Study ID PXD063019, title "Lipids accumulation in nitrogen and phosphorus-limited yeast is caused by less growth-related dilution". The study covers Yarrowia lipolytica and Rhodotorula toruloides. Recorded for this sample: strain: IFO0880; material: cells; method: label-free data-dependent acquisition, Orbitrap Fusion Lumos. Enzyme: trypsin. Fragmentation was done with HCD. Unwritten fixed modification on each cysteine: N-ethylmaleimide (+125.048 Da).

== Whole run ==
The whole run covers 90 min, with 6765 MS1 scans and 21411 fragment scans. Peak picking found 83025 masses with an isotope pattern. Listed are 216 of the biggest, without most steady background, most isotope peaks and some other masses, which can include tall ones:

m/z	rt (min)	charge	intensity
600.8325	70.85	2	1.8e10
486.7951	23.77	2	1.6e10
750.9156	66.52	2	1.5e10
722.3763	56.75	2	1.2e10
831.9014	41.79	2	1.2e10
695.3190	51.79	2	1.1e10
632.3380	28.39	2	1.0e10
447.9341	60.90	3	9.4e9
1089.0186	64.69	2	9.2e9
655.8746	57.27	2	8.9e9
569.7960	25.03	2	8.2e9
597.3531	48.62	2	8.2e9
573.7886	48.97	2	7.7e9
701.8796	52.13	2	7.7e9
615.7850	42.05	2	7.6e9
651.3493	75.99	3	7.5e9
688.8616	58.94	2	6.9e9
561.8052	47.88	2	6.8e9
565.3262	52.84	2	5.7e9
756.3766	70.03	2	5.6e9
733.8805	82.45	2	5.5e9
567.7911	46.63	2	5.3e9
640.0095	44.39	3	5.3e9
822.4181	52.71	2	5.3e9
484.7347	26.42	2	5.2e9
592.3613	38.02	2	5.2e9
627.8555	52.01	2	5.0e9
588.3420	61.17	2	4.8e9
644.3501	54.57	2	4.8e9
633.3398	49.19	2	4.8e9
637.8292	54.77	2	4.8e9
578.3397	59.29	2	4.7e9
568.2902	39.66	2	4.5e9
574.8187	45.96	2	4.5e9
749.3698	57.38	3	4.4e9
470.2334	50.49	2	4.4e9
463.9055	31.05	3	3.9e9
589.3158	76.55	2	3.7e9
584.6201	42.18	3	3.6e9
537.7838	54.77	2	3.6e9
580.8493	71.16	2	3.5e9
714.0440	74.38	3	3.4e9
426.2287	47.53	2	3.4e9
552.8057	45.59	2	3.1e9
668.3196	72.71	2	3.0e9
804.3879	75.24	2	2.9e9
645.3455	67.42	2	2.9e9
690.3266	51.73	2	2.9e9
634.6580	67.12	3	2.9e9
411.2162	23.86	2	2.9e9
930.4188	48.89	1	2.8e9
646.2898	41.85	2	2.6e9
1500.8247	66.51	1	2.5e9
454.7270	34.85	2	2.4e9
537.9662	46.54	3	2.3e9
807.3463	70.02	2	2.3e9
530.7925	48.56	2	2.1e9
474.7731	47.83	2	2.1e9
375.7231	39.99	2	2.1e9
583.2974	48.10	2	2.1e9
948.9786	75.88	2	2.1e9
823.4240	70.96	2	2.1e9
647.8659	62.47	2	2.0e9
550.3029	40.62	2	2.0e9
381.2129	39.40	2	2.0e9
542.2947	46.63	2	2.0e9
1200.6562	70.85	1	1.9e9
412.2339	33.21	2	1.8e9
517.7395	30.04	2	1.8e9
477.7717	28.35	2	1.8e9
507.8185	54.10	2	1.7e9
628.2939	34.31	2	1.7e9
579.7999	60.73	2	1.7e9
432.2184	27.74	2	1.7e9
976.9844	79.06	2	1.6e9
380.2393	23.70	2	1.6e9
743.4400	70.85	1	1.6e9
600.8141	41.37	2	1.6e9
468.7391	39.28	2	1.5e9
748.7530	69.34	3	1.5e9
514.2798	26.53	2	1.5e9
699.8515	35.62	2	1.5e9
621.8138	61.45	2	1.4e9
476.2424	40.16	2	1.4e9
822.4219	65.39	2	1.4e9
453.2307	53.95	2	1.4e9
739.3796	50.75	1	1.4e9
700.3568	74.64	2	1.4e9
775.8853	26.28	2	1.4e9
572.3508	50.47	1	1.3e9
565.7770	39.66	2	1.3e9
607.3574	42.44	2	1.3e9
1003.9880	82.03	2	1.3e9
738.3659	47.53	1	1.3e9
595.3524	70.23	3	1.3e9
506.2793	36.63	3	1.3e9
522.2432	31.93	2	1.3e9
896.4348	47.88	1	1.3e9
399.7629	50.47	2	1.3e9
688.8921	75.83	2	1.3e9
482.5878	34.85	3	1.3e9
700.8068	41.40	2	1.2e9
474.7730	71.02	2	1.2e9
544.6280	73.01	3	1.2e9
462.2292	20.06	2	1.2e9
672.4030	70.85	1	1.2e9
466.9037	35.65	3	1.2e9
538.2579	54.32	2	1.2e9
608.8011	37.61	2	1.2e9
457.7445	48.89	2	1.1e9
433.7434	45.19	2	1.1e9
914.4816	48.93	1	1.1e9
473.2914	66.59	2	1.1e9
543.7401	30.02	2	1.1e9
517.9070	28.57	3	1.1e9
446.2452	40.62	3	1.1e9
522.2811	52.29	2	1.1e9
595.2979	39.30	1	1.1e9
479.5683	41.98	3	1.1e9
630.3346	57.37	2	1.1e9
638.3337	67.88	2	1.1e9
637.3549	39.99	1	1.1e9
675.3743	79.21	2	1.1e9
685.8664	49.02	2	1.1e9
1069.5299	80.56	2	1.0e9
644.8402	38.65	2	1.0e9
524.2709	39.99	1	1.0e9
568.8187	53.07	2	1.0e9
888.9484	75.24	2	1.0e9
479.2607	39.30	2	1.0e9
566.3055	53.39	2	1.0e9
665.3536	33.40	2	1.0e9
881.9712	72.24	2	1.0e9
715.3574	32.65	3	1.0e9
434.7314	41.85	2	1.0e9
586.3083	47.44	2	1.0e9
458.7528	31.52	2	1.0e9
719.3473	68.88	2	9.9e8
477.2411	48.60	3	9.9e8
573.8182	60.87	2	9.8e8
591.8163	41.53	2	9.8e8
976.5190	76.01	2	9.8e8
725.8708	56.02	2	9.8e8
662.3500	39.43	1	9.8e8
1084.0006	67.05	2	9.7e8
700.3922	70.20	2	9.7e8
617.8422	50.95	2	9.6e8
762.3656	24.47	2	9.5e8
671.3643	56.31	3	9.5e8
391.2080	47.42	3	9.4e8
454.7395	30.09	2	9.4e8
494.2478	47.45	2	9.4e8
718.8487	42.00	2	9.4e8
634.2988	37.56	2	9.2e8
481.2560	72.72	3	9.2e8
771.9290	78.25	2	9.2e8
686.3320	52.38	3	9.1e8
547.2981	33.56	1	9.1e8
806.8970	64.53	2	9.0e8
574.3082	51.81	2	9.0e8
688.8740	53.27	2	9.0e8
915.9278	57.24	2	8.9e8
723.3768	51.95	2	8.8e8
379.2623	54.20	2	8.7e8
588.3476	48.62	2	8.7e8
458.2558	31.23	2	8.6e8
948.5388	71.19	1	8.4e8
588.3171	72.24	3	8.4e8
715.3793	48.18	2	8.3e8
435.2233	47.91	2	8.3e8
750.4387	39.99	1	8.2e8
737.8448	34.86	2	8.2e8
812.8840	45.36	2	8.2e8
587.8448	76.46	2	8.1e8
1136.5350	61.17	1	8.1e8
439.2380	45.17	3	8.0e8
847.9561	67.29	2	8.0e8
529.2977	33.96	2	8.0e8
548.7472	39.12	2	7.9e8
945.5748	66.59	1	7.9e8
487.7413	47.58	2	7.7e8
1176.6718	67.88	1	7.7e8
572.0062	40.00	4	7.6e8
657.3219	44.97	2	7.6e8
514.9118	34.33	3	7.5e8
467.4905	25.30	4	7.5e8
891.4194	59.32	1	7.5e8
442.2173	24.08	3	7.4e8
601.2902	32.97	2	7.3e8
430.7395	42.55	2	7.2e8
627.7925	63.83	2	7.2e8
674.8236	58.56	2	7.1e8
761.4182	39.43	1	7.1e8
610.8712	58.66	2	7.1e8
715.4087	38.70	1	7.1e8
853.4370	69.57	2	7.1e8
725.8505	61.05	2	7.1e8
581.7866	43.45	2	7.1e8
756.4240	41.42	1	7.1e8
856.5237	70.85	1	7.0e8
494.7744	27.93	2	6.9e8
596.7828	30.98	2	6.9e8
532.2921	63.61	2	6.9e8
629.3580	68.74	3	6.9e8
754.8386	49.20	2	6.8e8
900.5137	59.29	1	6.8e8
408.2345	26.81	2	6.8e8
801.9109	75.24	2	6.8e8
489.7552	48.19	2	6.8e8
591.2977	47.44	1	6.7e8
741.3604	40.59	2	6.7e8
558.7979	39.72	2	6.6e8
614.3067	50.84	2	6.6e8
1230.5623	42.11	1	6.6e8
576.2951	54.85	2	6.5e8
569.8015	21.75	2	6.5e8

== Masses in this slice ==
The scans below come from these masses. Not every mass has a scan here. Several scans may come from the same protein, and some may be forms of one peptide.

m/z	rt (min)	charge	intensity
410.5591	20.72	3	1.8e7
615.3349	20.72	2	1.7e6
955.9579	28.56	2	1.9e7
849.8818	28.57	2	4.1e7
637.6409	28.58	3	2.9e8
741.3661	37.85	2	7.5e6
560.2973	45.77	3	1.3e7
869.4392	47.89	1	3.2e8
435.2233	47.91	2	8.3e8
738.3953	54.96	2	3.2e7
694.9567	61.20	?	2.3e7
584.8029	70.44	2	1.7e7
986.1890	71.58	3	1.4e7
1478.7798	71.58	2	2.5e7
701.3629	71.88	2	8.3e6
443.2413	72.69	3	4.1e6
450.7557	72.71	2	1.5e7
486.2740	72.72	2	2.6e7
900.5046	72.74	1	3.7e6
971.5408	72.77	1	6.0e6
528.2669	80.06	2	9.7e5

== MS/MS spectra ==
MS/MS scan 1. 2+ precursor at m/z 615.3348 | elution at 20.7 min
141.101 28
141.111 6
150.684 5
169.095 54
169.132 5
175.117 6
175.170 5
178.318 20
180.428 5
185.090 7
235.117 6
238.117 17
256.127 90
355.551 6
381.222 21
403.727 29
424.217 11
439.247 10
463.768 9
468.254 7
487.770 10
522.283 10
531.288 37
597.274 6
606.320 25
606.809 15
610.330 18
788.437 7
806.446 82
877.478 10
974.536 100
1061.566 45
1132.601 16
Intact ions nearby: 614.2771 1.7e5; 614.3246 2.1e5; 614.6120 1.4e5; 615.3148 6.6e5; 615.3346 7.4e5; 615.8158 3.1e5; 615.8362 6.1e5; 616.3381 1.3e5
Match: PASPAPVAASPHK (firm)
Source protein: RNA helicase (FGENESH: predicted gene_14.1, A0A0K3CQ33)
Peak identities: 381.222 (y3), 468.254 (y4), 610.330 (y6), 806.446 (y8), 403.727 (y8^2), 877.478 (y9), 439.247 (y9^2), 974.536 (y10), 487.770 (y10^2), 1061.566 (y11), 531.288 (y11^2), 1132.601 (y12), 169.095 (b2), 256.127 (b3), 424.217 (b5), 788.437 (y8-H2O), 522.283 (y11-H2O^2), 238.117 (b3-H2O), 141.101 (a2), 606.320 (precursor-H2O^2), 185.090 (internal SP), 235.117 (internal PH)

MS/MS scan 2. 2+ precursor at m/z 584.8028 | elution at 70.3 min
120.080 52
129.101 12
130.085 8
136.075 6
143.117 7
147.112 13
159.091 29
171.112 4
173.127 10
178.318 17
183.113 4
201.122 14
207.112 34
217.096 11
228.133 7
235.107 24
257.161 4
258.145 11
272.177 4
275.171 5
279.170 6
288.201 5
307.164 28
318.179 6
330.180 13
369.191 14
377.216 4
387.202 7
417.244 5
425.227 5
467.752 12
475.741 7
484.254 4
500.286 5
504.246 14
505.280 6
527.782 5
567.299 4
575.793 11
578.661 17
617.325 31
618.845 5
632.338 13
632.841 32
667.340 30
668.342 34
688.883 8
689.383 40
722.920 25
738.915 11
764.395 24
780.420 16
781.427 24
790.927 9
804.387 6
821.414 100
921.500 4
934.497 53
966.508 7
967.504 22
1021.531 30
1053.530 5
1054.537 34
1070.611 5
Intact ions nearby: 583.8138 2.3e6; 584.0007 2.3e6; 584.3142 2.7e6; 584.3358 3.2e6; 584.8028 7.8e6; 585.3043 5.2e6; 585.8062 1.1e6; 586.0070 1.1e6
Match: FSLGFLNNEK (firm)
Source protein: RNA helicase (FGENESH: predicted gene_14.90, A0A0K3CLZ7)
Peak identities: 147.112 (y1), 504.246 (y4), 617.325 (y5), 764.395 (y6), 821.414 (y7), 934.497 (y8), 467.752 (y8^2), 1021.531 (y9), 235.107 (b2), 129.101 (y1-H2O), 130.085 (y1-NH3), 258.145 (y2-H2O), 804.387 (y7-NH3), 217.096 (b2-H2O), 330.180 (b3-H2O), 387.202 (b4-H2O), 207.112 (a2), 575.793 (precursor-H2O^2), 143.117 (internal LG-CO), 171.112 (internal LG), 173.127 (internal SL-CO), 183.113 (internal SL-H2O), 201.122 (internal SL), 228.133 (internal LN), 318.179 (internal LGF), 120.080 (immonium F)

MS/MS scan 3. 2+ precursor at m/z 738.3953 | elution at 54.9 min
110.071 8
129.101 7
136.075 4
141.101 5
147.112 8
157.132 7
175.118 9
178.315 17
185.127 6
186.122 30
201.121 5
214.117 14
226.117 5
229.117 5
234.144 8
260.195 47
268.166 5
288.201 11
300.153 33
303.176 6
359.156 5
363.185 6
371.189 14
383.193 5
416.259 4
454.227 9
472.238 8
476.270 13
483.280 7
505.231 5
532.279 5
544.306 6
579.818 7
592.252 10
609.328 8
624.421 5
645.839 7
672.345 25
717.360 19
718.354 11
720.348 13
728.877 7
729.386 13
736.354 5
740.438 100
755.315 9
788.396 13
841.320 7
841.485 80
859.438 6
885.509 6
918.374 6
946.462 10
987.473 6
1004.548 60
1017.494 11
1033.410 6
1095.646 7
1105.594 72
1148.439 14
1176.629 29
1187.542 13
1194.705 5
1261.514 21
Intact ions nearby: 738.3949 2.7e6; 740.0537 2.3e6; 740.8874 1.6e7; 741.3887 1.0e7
Match: ADIATYTPVQIQR (firm)
Source protein: RNA helicase (FGENESH: predicted gene_14.90, A0A0K3CLZ7)
Peak identities: 175.118 (y1), 303.176 (y2), 416.259 (y3), 740.438 (y6), 841.485 (y7), 1004.548 (y8), 1105.594 (y9), 1176.629 (y10), 300.153 (b3), 371.189 (b4), 472.238 (b5), 736.354 (b7), 579.818 (y10-H2O^2), 454.227 (b5-H2O), 729.386 (precursor-H2O^2), 157.132 (internal IA-CO), 185.127 (internal IA), 201.121 (internal DI-CO), 229.117 (internal DI), 136.075 (immonium Y)

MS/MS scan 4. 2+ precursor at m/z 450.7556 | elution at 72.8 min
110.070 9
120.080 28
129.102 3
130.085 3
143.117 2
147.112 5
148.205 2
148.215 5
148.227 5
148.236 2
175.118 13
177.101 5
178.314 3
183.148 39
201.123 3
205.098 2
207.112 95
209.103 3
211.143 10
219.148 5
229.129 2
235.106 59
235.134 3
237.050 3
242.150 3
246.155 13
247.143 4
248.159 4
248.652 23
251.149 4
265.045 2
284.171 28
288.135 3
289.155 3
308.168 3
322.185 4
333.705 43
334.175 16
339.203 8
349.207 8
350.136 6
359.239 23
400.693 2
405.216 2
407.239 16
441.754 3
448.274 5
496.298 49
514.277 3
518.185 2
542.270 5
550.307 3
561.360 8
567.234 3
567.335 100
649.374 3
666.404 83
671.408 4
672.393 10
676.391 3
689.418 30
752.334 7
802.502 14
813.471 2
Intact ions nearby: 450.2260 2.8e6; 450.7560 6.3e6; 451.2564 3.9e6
Match: SFVAHLAR (firm)
Source protein: Aminopeptidase (FGENESH: predicted gene_1.624, A0A0K3C7F8)
Peak identities: 175.118 (y1), 246.155 (y2), 359.239 (y3), 496.298 (y4), 248.652 (y4^2), 567.335 (y5), 284.171 (y5^2), 666.404 (y6), 333.705 (y6^2), 813.471 (y7), 407.239 (y7^2), 235.106 (b2), 334.175 (b3), 405.216 (b4), 542.270 (b5), 229.129 (y2-NH3), 550.307 (y5-NH3), 649.374 (y6-NH3), 207.112 (a2), 514.277 (a5), 441.754 (precursor-H2O^2), 209.103 (internal AH), 219.148 (internal FV-CO), 247.143 (internal FV), 251.149 (internal HL), 308.168 (internal VAH), 322.185 (internal AHL), 110.070 (immonium H), 120.080 (immonium F)

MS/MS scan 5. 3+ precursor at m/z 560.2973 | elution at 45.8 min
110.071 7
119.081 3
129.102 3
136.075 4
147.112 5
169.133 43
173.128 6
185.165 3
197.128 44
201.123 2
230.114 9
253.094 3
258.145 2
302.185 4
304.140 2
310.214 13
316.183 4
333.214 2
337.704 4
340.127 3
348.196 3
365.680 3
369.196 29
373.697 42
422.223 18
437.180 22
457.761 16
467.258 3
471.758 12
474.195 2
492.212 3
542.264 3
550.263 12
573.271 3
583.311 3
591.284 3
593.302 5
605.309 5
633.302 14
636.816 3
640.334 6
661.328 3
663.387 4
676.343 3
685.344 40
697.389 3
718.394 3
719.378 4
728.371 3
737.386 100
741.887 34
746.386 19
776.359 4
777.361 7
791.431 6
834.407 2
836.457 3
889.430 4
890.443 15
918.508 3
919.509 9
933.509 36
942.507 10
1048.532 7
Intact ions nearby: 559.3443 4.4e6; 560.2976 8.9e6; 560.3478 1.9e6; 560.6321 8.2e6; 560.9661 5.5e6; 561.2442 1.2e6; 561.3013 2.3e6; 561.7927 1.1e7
Match: PVIPSHDPVPGSYSVK (firm)
Source protein: Cryptic loci regulator 2 N-terminal domain-containing protein (FGENESH: predicted gene_3.245, A0A0K3CAM8)
Peak identities: 147.112 (y1), 333.214 (y3), 583.311 (y5), 640.334 (y6), 737.386 (y7), 369.196 (y7^2), 836.457 (y8), 933.509 (y9), 467.258 (y9^2), 1048.532 (y10), 593.302 (y11^2), 636.816 (y12^2), 685.344 (y13^2), 741.887 (y14^2), 197.128 (b2), 310.214 (b3), 316.183 (b6^2), 746.386 (b7), 373.697 (b7^2), 422.223 (b8^2), 942.507 (b9), 471.758 (b9^2), 129.102 (y1-H2O), 719.378 (y7-H2O), 676.343 (y13-H2O^2), 728.371 (b7-H2O), 169.133 (a2), 718.394 (a7), 253.094 (internal HD), 340.127 (internal SHD), 437.180 (internal PSHD), 492.212 (internal PGSYS), 591.284 (internal PGSYSV), 633.302 (internal PSHDPV), 110.071 (immonium H), 136.075 (immonium Y)

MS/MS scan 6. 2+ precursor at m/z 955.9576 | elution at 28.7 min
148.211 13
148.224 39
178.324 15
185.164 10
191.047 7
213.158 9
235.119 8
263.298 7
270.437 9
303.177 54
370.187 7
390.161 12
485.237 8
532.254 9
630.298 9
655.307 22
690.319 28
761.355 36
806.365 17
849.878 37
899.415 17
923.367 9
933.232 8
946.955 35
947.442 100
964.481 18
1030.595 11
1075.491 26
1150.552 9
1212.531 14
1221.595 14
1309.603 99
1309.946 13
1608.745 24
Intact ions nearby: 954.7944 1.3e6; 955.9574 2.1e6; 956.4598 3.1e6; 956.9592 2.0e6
Match: IVSSNTPHQWAGTNDQR (firm)
Source protein: RHTO0S25e01222g1_1 (RHTO0S_25e01222g, A0A061BH47)
Peak identities: 303.177 (y2), 532.254 (y4), 690.319 (y6), 761.355 (y7), 947.442 (y8), 1075.491 (y9), 1212.531 (y10), 1309.603 (y11), 655.307 (y11^2), 806.365 (y14^2), 849.878 (y15^2), 899.415 (y16^2), 213.158 (b2), 964.481 (b9), 1150.552 (b10), 1221.595 (b11), 1608.745 (b15), 185.164 (a2), 946.955 (precursor-H2O^2), 235.119 (internal PH), 390.161 (internal SSNT)

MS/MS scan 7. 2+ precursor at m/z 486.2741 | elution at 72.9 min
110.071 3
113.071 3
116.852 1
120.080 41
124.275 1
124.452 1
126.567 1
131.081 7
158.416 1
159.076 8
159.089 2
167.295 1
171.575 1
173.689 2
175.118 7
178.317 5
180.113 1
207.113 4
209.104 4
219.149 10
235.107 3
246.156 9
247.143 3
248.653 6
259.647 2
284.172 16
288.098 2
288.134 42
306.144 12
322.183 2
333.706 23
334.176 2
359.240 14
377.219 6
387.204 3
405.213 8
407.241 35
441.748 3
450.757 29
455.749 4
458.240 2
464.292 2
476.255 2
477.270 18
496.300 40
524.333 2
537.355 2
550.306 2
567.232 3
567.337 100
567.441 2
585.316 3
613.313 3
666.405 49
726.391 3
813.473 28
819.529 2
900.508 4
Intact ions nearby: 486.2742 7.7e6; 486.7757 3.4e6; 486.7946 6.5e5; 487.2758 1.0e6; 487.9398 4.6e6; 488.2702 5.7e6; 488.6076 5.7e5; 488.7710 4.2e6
Compared with scan 4, this peptide measures about 71.04 Da heavier. The two peak together, so the shorter may have broken off the longer in the ion source. Shared peaks include scan 4's y4, y4^2, y5, y5^2, y6, y6^2, y7 and y7^2. Moved by the same mass: scan 4's b2 to 306.144 (b3 here), b3 to 405.213 (b4 here), b4 to 476.255 (b5 here), b5 to 613.313 (b6 here).
Match: ASFVAHLAR (firm)
Source protein: Aminopeptidase (FGENESH: predicted gene_1.624, A0A0K3C7F8)
Peak identities: 175.118 (y1), 246.156 (y2), 359.240 (y3), 496.300 (y4), 248.653 (y4^2), 567.337 (y5), 284.172 (y5^2), 666.405 (y6), 333.706 (y6^2), 813.473 (y7), 407.241 (y7^2), 900.508 (y8), 450.757 (y8^2), 159.076 (b2), 306.144 (b3), 405.213 (b4), 476.255 (b5), 613.313 (b6), 726.391 (b7), 550.306 (y5-NH3), 441.748 (y8-H2O^2), 288.134 (b3-H2O), 387.204 (b4-H2O), 458.240 (b5-H2O), 131.081 (a2), 377.219 (a4), 585.316 (a6), 477.270 (precursor-H2O^2), 207.113 (internal SF-CO), 209.104 (internal AH), 219.149 (internal FV-CO), 235.107 (internal SF), 247.143 (internal FV), 334.176 (internal SFV), 110.071 (immonium H), 120.080 (immonium F)

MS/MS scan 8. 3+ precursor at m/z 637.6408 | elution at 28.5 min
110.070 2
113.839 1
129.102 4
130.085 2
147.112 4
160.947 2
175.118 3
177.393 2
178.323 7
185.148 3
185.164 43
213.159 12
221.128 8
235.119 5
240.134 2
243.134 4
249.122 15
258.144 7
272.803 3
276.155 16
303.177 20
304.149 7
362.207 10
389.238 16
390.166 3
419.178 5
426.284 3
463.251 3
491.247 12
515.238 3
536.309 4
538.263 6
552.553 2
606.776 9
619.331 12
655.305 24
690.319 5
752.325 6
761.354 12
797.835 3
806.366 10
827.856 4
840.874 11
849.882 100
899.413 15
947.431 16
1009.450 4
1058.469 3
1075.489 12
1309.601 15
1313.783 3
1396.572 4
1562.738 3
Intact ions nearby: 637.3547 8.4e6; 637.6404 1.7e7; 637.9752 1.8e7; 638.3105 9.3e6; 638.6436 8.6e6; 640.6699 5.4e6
Same neutral mass as scan 6, at another charge and at about the same time. Recurring here: scan 6's y7, y8, y9, y11, y11^2, y14^2, y15^2 and y16^2.
Match: IVSSNTPHQWAGTNDQR (firm)
Source protein: RHTO0S25e01222g1_1 (RHTO0S_25e01222g, A0A061BH47)
Peak identities: 175.118 (y1), 303.177 (y2), 690.319 (y6), 761.354 (y7), 947.431 (y8), 1075.489 (y9), 606.776 (y10^2), 1309.601 (y11), 655.305 (y11^2), 806.366 (y14^2), 849.882 (y15^2), 899.413 (y16^2), 213.159 (b2), 1058.469 (y9-NH3), 840.874 (y15-H2O^2), 185.164 (a2), 235.119 (internal PH), 110.070 (immonium H)

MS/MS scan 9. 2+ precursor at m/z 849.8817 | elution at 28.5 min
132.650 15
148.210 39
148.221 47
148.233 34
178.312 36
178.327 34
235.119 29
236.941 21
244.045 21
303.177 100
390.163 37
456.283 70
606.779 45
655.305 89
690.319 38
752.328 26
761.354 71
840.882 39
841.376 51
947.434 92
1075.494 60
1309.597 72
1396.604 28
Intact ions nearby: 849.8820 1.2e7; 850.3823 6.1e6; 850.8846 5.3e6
Relative to scan 8, the neutral mass is about 212.15 Da lighter. The two peak together, so the shorter may have broken off the longer in the ion source. The peaks in common include scan 8's y2, y6, y7, y8, y9, y10^2, y11 and y11^2.
Match: SSNTPHQWAGTNDQR (firm)
Source protein: RHTO0S25e01222g1_1 (RHTO0S_25e01222g, A0A061BH47)
Peak identities: 303.177 (y2), 690.319 (y6), 761.354 (y7), 947.434 (y8), 1075.494 (y9), 606.779 (y10^2), 1309.597 (y11), 655.305 (y11^2), 390.163 (b4), 752.328 (b7), 1396.604 (b13), 840.882 (precursor-H2O^2), 841.376 (precursor-NH3^2), 235.119 (internal PH)

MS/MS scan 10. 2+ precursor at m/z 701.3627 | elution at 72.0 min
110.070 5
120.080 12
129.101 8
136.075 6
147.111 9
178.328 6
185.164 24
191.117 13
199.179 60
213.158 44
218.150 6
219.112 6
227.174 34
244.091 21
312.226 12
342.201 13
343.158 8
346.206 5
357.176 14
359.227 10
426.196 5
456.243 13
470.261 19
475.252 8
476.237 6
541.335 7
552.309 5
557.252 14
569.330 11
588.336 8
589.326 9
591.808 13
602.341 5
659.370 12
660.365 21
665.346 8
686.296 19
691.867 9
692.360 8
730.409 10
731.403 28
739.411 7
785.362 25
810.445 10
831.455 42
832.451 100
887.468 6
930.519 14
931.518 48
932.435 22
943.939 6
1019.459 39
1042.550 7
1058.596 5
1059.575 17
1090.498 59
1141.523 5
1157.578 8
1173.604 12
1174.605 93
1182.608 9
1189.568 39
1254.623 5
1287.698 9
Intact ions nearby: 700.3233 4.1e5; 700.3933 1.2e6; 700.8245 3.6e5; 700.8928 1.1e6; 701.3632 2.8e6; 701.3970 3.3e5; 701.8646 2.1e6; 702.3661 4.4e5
Match: VLVASFVEGCPR (firm)
Source protein: RNA helicase (FGENESH: predicted gene_14.1, A0A0K3CQ33)
Peak identities: 557.252 (y4), 686.296 (y5), 785.362 (y6), 932.435 (y7), 1019.459 (y8), 1090.498 (y9), 1189.568 (y10), 213.158 (b2), 312.226 (b3), 185.164 (a2), 692.360 (precursor-H2O^2), 120.080 (immonium F)

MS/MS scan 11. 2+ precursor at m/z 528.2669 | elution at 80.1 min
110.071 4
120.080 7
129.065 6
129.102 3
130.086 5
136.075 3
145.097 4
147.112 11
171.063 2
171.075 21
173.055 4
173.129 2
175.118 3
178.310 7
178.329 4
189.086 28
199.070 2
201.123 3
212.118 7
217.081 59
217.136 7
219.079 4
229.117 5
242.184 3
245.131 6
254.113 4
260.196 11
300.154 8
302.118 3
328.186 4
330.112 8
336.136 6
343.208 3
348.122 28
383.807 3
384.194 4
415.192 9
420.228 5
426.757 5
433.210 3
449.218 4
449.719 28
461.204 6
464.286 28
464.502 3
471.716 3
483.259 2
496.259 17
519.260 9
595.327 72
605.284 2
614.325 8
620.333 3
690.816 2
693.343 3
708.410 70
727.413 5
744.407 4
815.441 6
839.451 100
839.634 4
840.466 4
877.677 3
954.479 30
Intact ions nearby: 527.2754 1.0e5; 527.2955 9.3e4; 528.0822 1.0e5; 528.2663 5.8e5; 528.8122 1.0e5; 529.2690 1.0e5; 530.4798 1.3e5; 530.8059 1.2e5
Match: TDMLMGFLK (firm)
Source protein: RNA helicase (FGENESH: predicted gene_14.1, A0A0K3CQ33)
Peak identities: 147.112 (y1), 260.196 (y2), 464.286 (y4), 595.327 (y5), 708.410 (y6), 839.451 (y7), 420.228 (y7^2), 954.479 (y8), 217.081 (b2), 348.122 (b3), 461.204 (b4), 129.102 (y1-H2O), 130.086 (y1-NH3), 242.184 (y2-H2O), 199.070 (b2-H2O), 330.112 (b3-H2O), 189.086 (a2), 433.210 (a4), 519.260 (precursor-H2O^2), 217.136 (internal ML-CO), 245.131 (internal ML), 336.136 (internal MGF), 449.218 (internal LMGF), 120.080 (immonium F)

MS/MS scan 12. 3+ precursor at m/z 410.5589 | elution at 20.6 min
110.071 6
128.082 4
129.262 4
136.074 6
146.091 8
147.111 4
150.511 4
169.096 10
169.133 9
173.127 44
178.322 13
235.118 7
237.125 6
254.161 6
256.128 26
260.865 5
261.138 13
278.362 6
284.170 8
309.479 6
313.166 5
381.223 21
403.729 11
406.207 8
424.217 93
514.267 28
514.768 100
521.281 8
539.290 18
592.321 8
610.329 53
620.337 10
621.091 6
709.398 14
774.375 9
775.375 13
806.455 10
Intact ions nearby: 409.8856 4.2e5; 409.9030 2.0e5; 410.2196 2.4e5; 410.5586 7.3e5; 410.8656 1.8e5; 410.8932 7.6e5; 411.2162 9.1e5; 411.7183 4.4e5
The same neutral mass as scan 1, in a different charge state and at about the same time. The peaks in common include scan 1's b2, b3, b5, y3, y6, y8 and y8^2.
Match: PASPAPVAASPHK (firm)
Source protein: RNA helicase (FGENESH: predicted gene_14.1, A0A0K3CQ33)
Peak identities: 147.111 (y1), 284.170 (y2), 381.223 (y3), 539.290 (y5), 610.329 (y6), 709.398 (y7), 806.455 (y8), 403.729 (y8^2), 169.096 (b2), 256.128 (b3), 424.217 (b5), 620.337 (b7), 592.321 (y6-H2O), 406.207 (b5-H2O), 235.118 (internal PH), 110.071 (immonium H)

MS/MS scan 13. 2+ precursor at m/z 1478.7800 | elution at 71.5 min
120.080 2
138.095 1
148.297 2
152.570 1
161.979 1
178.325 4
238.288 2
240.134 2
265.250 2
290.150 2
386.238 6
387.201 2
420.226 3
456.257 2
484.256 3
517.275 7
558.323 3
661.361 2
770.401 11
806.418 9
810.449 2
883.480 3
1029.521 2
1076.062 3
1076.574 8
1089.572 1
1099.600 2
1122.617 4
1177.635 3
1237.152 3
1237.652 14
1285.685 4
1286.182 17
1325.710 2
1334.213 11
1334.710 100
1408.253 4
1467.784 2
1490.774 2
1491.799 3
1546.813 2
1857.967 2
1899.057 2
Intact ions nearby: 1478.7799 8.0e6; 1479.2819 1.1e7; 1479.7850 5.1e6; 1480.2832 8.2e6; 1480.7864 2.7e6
Match: AAFPPPPQPPVPAAQPAAEPAALPDATPAAK (good)
Source protein: Cryptic loci regulator 2 N-terminal domain-containing protein (FGENESH: predicted gene_3.245, A0A0K3CAM8)
Peak identities: 386.238 (y4), 558.323 (y6), 770.401 (y8), 883.480 (y9), 1122.617 (y12), 1490.774 (y16), 1857.967 (y20), 1076.062 (y23^2), 1237.152 (y26^2), 1285.685 (y27^2), 1334.213 (y28^2), 290.150 (b3), 387.201 (b4), 484.256 (b5), 806.418 (b8), 1099.600 (b11), 1325.710 (y28-NH3^2), 1546.813 (b16-NH3), 456.257 (a5), 240.134 (internal PAA), 420.226 (internal PPPQ), 517.275 (internal PPPPQ), 120.080 (immonium F)

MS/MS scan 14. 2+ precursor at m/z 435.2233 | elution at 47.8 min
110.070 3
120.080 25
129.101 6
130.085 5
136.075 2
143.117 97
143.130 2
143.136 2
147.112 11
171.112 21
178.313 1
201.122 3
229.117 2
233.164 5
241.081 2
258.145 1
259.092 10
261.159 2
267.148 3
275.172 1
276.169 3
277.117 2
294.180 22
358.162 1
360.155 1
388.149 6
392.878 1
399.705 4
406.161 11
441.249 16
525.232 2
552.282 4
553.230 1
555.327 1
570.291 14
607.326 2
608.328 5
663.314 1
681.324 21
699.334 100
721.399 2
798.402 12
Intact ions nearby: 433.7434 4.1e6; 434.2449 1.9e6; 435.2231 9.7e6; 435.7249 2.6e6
Match: AVEEFFK (firm)
Source protein: Aminopeptidase (FGENESH: predicted gene_1.624, A0A0K3C7F8)
Peak identities: 147.112 (y1), 294.180 (y2), 441.249 (y3), 570.291 (y4), 699.334 (y5), 798.402 (y6), 399.705 (y6^2), 171.112 (b2), 129.101 (y1-H2O), 130.085 (y1-NH3), 276.169 (y2-H2O), 552.282 (y4-H2O), 681.324 (y5-H2O), 143.117 (a2), 201.122 (internal VE-CO), 229.117 (internal VE), 241.081 (internal EE-H2O), 259.092 (internal EE), 277.117 (internal EF), 358.162 (internal VEE), 388.149 (internal EEF-H2O), 406.161 (internal EEF), 553.230 (internal EEFF), 120.080 (immonium F)

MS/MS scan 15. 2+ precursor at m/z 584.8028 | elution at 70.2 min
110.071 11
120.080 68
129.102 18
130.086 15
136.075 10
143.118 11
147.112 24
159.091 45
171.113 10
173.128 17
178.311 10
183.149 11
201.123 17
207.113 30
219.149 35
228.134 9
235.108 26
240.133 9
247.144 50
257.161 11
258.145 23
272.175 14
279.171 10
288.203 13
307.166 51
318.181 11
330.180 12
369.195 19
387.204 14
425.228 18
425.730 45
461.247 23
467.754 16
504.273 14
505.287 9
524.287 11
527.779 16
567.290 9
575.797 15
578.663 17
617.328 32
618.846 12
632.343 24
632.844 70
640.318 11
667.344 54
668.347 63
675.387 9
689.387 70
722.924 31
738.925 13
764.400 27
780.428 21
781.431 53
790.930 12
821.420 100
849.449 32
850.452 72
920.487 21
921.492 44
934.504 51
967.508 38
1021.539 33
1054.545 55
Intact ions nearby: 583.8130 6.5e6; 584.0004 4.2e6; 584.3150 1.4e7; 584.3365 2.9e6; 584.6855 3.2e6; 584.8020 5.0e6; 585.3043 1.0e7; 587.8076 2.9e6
The same precursor as scan 2 and at about the same time. Shared peaks include that scan's b2, y1, y5, y6, y7, y8, y8^2 and y9.
Match: FSLGFLNNEK (firm)
Source protein: RNA helicase (FGENESH: predicted gene_14.90, A0A0K3CLZ7)
Peak identities: 147.112 (y1), 617.328 (y5), 764.400 (y6), 821.420 (y7), 934.504 (y8), 467.754 (y8^2), 1021.539 (y9), 235.108 (b2), 129.102 (y1-H2O), 130.086 (y1-NH3), 258.145 (y2-H2O), 330.180 (b3-H2O), 387.204 (b4-H2O), 207.113 (a2), 575.797 (precursor-H2O^2), 318.181 (internal LGF), 120.080 (immonium F)

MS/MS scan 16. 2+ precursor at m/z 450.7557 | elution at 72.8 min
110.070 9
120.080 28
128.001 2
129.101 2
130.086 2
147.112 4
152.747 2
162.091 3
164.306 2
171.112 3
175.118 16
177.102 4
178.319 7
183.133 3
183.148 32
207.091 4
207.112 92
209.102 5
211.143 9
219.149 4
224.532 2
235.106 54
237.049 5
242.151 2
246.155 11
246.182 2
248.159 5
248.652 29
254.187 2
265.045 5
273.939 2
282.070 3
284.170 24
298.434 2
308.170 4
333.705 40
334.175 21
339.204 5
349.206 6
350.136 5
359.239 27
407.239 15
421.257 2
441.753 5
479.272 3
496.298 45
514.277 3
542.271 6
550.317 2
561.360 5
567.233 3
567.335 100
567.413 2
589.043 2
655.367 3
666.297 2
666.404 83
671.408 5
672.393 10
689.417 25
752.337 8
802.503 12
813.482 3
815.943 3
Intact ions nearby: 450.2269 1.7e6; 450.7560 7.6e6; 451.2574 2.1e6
The same precursor as scan 4 and at about the same time. Shared peaks include that scan's y3, y4, y4^2, y5, y5^2, y6, y6^2 and y7^2.
Match: SFVAHLAR (firm)
Source protein: Aminopeptidase (FGENESH: predicted gene_1.624, A0A0K3C7F8)
Peak identities: 175.118 (y1), 246.155 (y2), 359.239 (y3), 496.298 (y4), 248.652 (y4^2), 567.335 (y5), 284.170 (y5^2), 666.404 (y6), 333.705 (y6^2), 407.239 (y7^2), 235.106 (b2), 334.175 (b3), 542.271 (b5), 479.272 (y4-NH3), 207.112 (a2), 514.277 (a5), 441.753 (precursor-H2O^2), 171.112 (internal VA), 209.102 (internal AH), 308.170 (internal VAH), 421.257 (internal VAHL), 110.070 (immonium H), 120.080 (immonium F)

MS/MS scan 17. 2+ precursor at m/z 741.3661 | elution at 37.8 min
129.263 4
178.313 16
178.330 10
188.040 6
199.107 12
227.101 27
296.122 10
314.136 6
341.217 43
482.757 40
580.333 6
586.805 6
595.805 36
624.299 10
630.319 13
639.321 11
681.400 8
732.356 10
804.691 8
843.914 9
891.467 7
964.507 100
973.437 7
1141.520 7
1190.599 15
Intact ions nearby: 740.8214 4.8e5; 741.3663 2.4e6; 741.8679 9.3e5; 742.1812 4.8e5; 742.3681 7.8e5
Match: FGSPEPADTPAAPPK (good)
Source protein: RNA helicase (FGENESH: predicted gene_14.1, A0A0K3CQ33)
Peak identities: 341.217 (y3), 681.400 (y7), 964.507 (y10), 482.757 (y10^2), 1190.599 (y12), 595.805 (y12^2), 639.321 (y13^2), 1141.520 (b12), 586.805 (y12-H2O^2), 630.319 (y13-H2O^2), 732.356 (precursor-H2O^2), 199.107 (internal TP), 227.101 (internal PE), 296.122 (internal SPE-H2O), 314.136 (internal SPE)

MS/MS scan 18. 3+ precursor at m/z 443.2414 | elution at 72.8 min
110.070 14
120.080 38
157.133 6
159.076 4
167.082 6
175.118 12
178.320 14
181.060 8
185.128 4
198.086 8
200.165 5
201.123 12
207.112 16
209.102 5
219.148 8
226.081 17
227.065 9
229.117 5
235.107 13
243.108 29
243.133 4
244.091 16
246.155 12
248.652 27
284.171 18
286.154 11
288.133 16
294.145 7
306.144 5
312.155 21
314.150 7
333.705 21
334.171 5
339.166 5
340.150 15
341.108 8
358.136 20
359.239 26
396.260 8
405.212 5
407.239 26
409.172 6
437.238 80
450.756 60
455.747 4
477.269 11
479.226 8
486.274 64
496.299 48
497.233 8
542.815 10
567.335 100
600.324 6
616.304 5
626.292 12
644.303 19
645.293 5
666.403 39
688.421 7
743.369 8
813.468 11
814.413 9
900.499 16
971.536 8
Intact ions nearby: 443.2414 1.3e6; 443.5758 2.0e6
Compared with scan 7, this peptide measures about 356.17 Da heavier. The peaks in common include scan 7's y5, y5^2, y6, y6^2, y7, y7^2, y8 and y8^2.
Match: QDIASFVAHLAR (firm)
Source protein: Aminopeptidase (FGENESH: predicted gene_1.624, A0A0K3C7F8)
Peak identities: 175.118 (y1), 246.155 (y2), 359.239 (y3), 496.299 (y4), 248.652 (y4^2), 567.335 (y5), 284.171 (y5^2), 666.403 (y6), 333.705 (y6^2), 813.468 (y7), 407.239 (y7^2), 900.499 (y8), 450.756 (y8^2), 971.536 (y9), 486.274 (y9^2), 542.815 (y10^2), 600.324 (y11^2), 244.091 (b2), 477.269 (y9-H2O^2), 226.081 (b2-H2O), 227.065 (b2-NH3), 339.166 (b3-H2O), 340.150 (b3-NH3), 497.233 (b5-H2O), 644.303 (b6-H2O), 743.369 (b7-H2O), 814.413 (b8-H2O), 437.238 (precursor-H2O^3), 157.133 (internal IA-CO), 159.076 (internal AS), 185.128 (internal IA), 201.123 (internal DI-CO), 207.112 (internal SF-CO), 209.102 (internal AH), 229.117 (internal DI), 235.107 (internal SF), 288.133 (internal ASF-H2O), 306.144 (internal ASF), 405.212 (internal ASFV), 110.070 (immonium H), 120.080 (immonium F)

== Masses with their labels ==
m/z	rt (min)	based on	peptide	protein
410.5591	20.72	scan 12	PASPAPVAASPHK	RNA helicase (A0A0K3CQ33)
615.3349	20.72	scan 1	PASPAPVAASPHK	RNA helicase (A0A0K3CQ33)
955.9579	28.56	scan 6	IVSSNTPHQWAGTNDQR	RHTO0S25e01222g1_1 (A0A061BH47)
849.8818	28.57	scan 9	SSNTPHQWAGTNDQR	RHTO0S25e01222g1_1 (A0A061BH47)
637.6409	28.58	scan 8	IVSSNTPHQWAGTNDQR	RHTO0S25e01222g1_1 (A0A061BH47)
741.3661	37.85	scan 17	FGSPEPADTPAAPPK	RNA helicase (A0A0K3CQ33)
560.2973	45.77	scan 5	PVIPSHDPVPGSYSVK	Cryptic loci regulator 2 N-terminal domain-containing protein (A0A0K3CAM8)
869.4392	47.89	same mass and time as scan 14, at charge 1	AVEEFFK	Aminopeptidase (A0A0K3C7F8)
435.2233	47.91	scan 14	AVEEFFK	Aminopeptidase (A0A0K3C7F8)
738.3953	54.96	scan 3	ADIATYTPVQIQR	RNA helicase (A0A0K3CLZ7)
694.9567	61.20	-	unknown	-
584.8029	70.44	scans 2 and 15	FSLGFLNNEK	RNA helicase (A0A0K3CLZ7)
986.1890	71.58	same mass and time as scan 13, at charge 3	AAFPPPPQPPVPAAQPAAEPAALPDATPAAK	Cryptic loci regulator 2 N-terminal domain-containing protein (A0A0K3CAM8)
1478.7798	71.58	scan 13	AAFPPPPQPPVPAAQPAAEPAALPDATPAAK	Cryptic loci regulator 2 N-terminal domain-containing protein (A0A0K3CAM8)
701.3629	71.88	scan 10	VLVASFVEGCPR	RNA helicase (A0A0K3CQ33)
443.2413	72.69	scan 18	QDIASFVAHLAR	Aminopeptidase (A0A0K3C7F8)
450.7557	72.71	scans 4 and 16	SFVAHLAR	Aminopeptidase (A0A0K3C7F8)
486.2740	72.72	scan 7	ASFVAHLAR	Aminopeptidase (A0A0K3C7F8)
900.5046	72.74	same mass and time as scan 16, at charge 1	SFVAHLAR	Aminopeptidase (A0A0K3C7F8)
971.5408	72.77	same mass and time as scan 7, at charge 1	ASFVAHLAR	Aminopeptidase (A0A0K3C7F8)
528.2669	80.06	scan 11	TDMLMGFLK	RNA helicase (A0A0K3CQ33)

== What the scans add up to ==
- Scans 1, 10, 11, 12 and 17: 4 peptides of RNA helicase (FGENESH: predicted gene_14.1, A0A0K3CQ33). These scans cover residues 7-34, 247-255 and 587-598 of its 787 residues.
- Scans 2, 3 and 15: 2 peptides of RNA helicase (FGENESH: predicted gene_14.90, A0A0K3CLZ7). These scans cover residues 209-221 and 852-861 of its 942 residues.
- Scans 4, 7, 14, 16 and 18: 4 peptides of Aminopeptidase (FGENESH: predicted gene_1.624, A0A0K3C7F8). These scans cover residues 830-841 and 889-895 of its 938 residues.
- Scans 5 and 13: 2 peptides of Cryptic loci regulator 2 N-terminal domain-containing protein (FGENESH: predicted gene_3.245, A0A0K3CAM8). These scans cover residues 2-17 and 769-799 of its 816 residues.
- Scans 6, 8 and 9: 2 peptides of RHTO0S25e01222g1_1 (RHTO0S_25e01222g, A0A061BH47). These scans cover residues 154-170 of its 190 residues.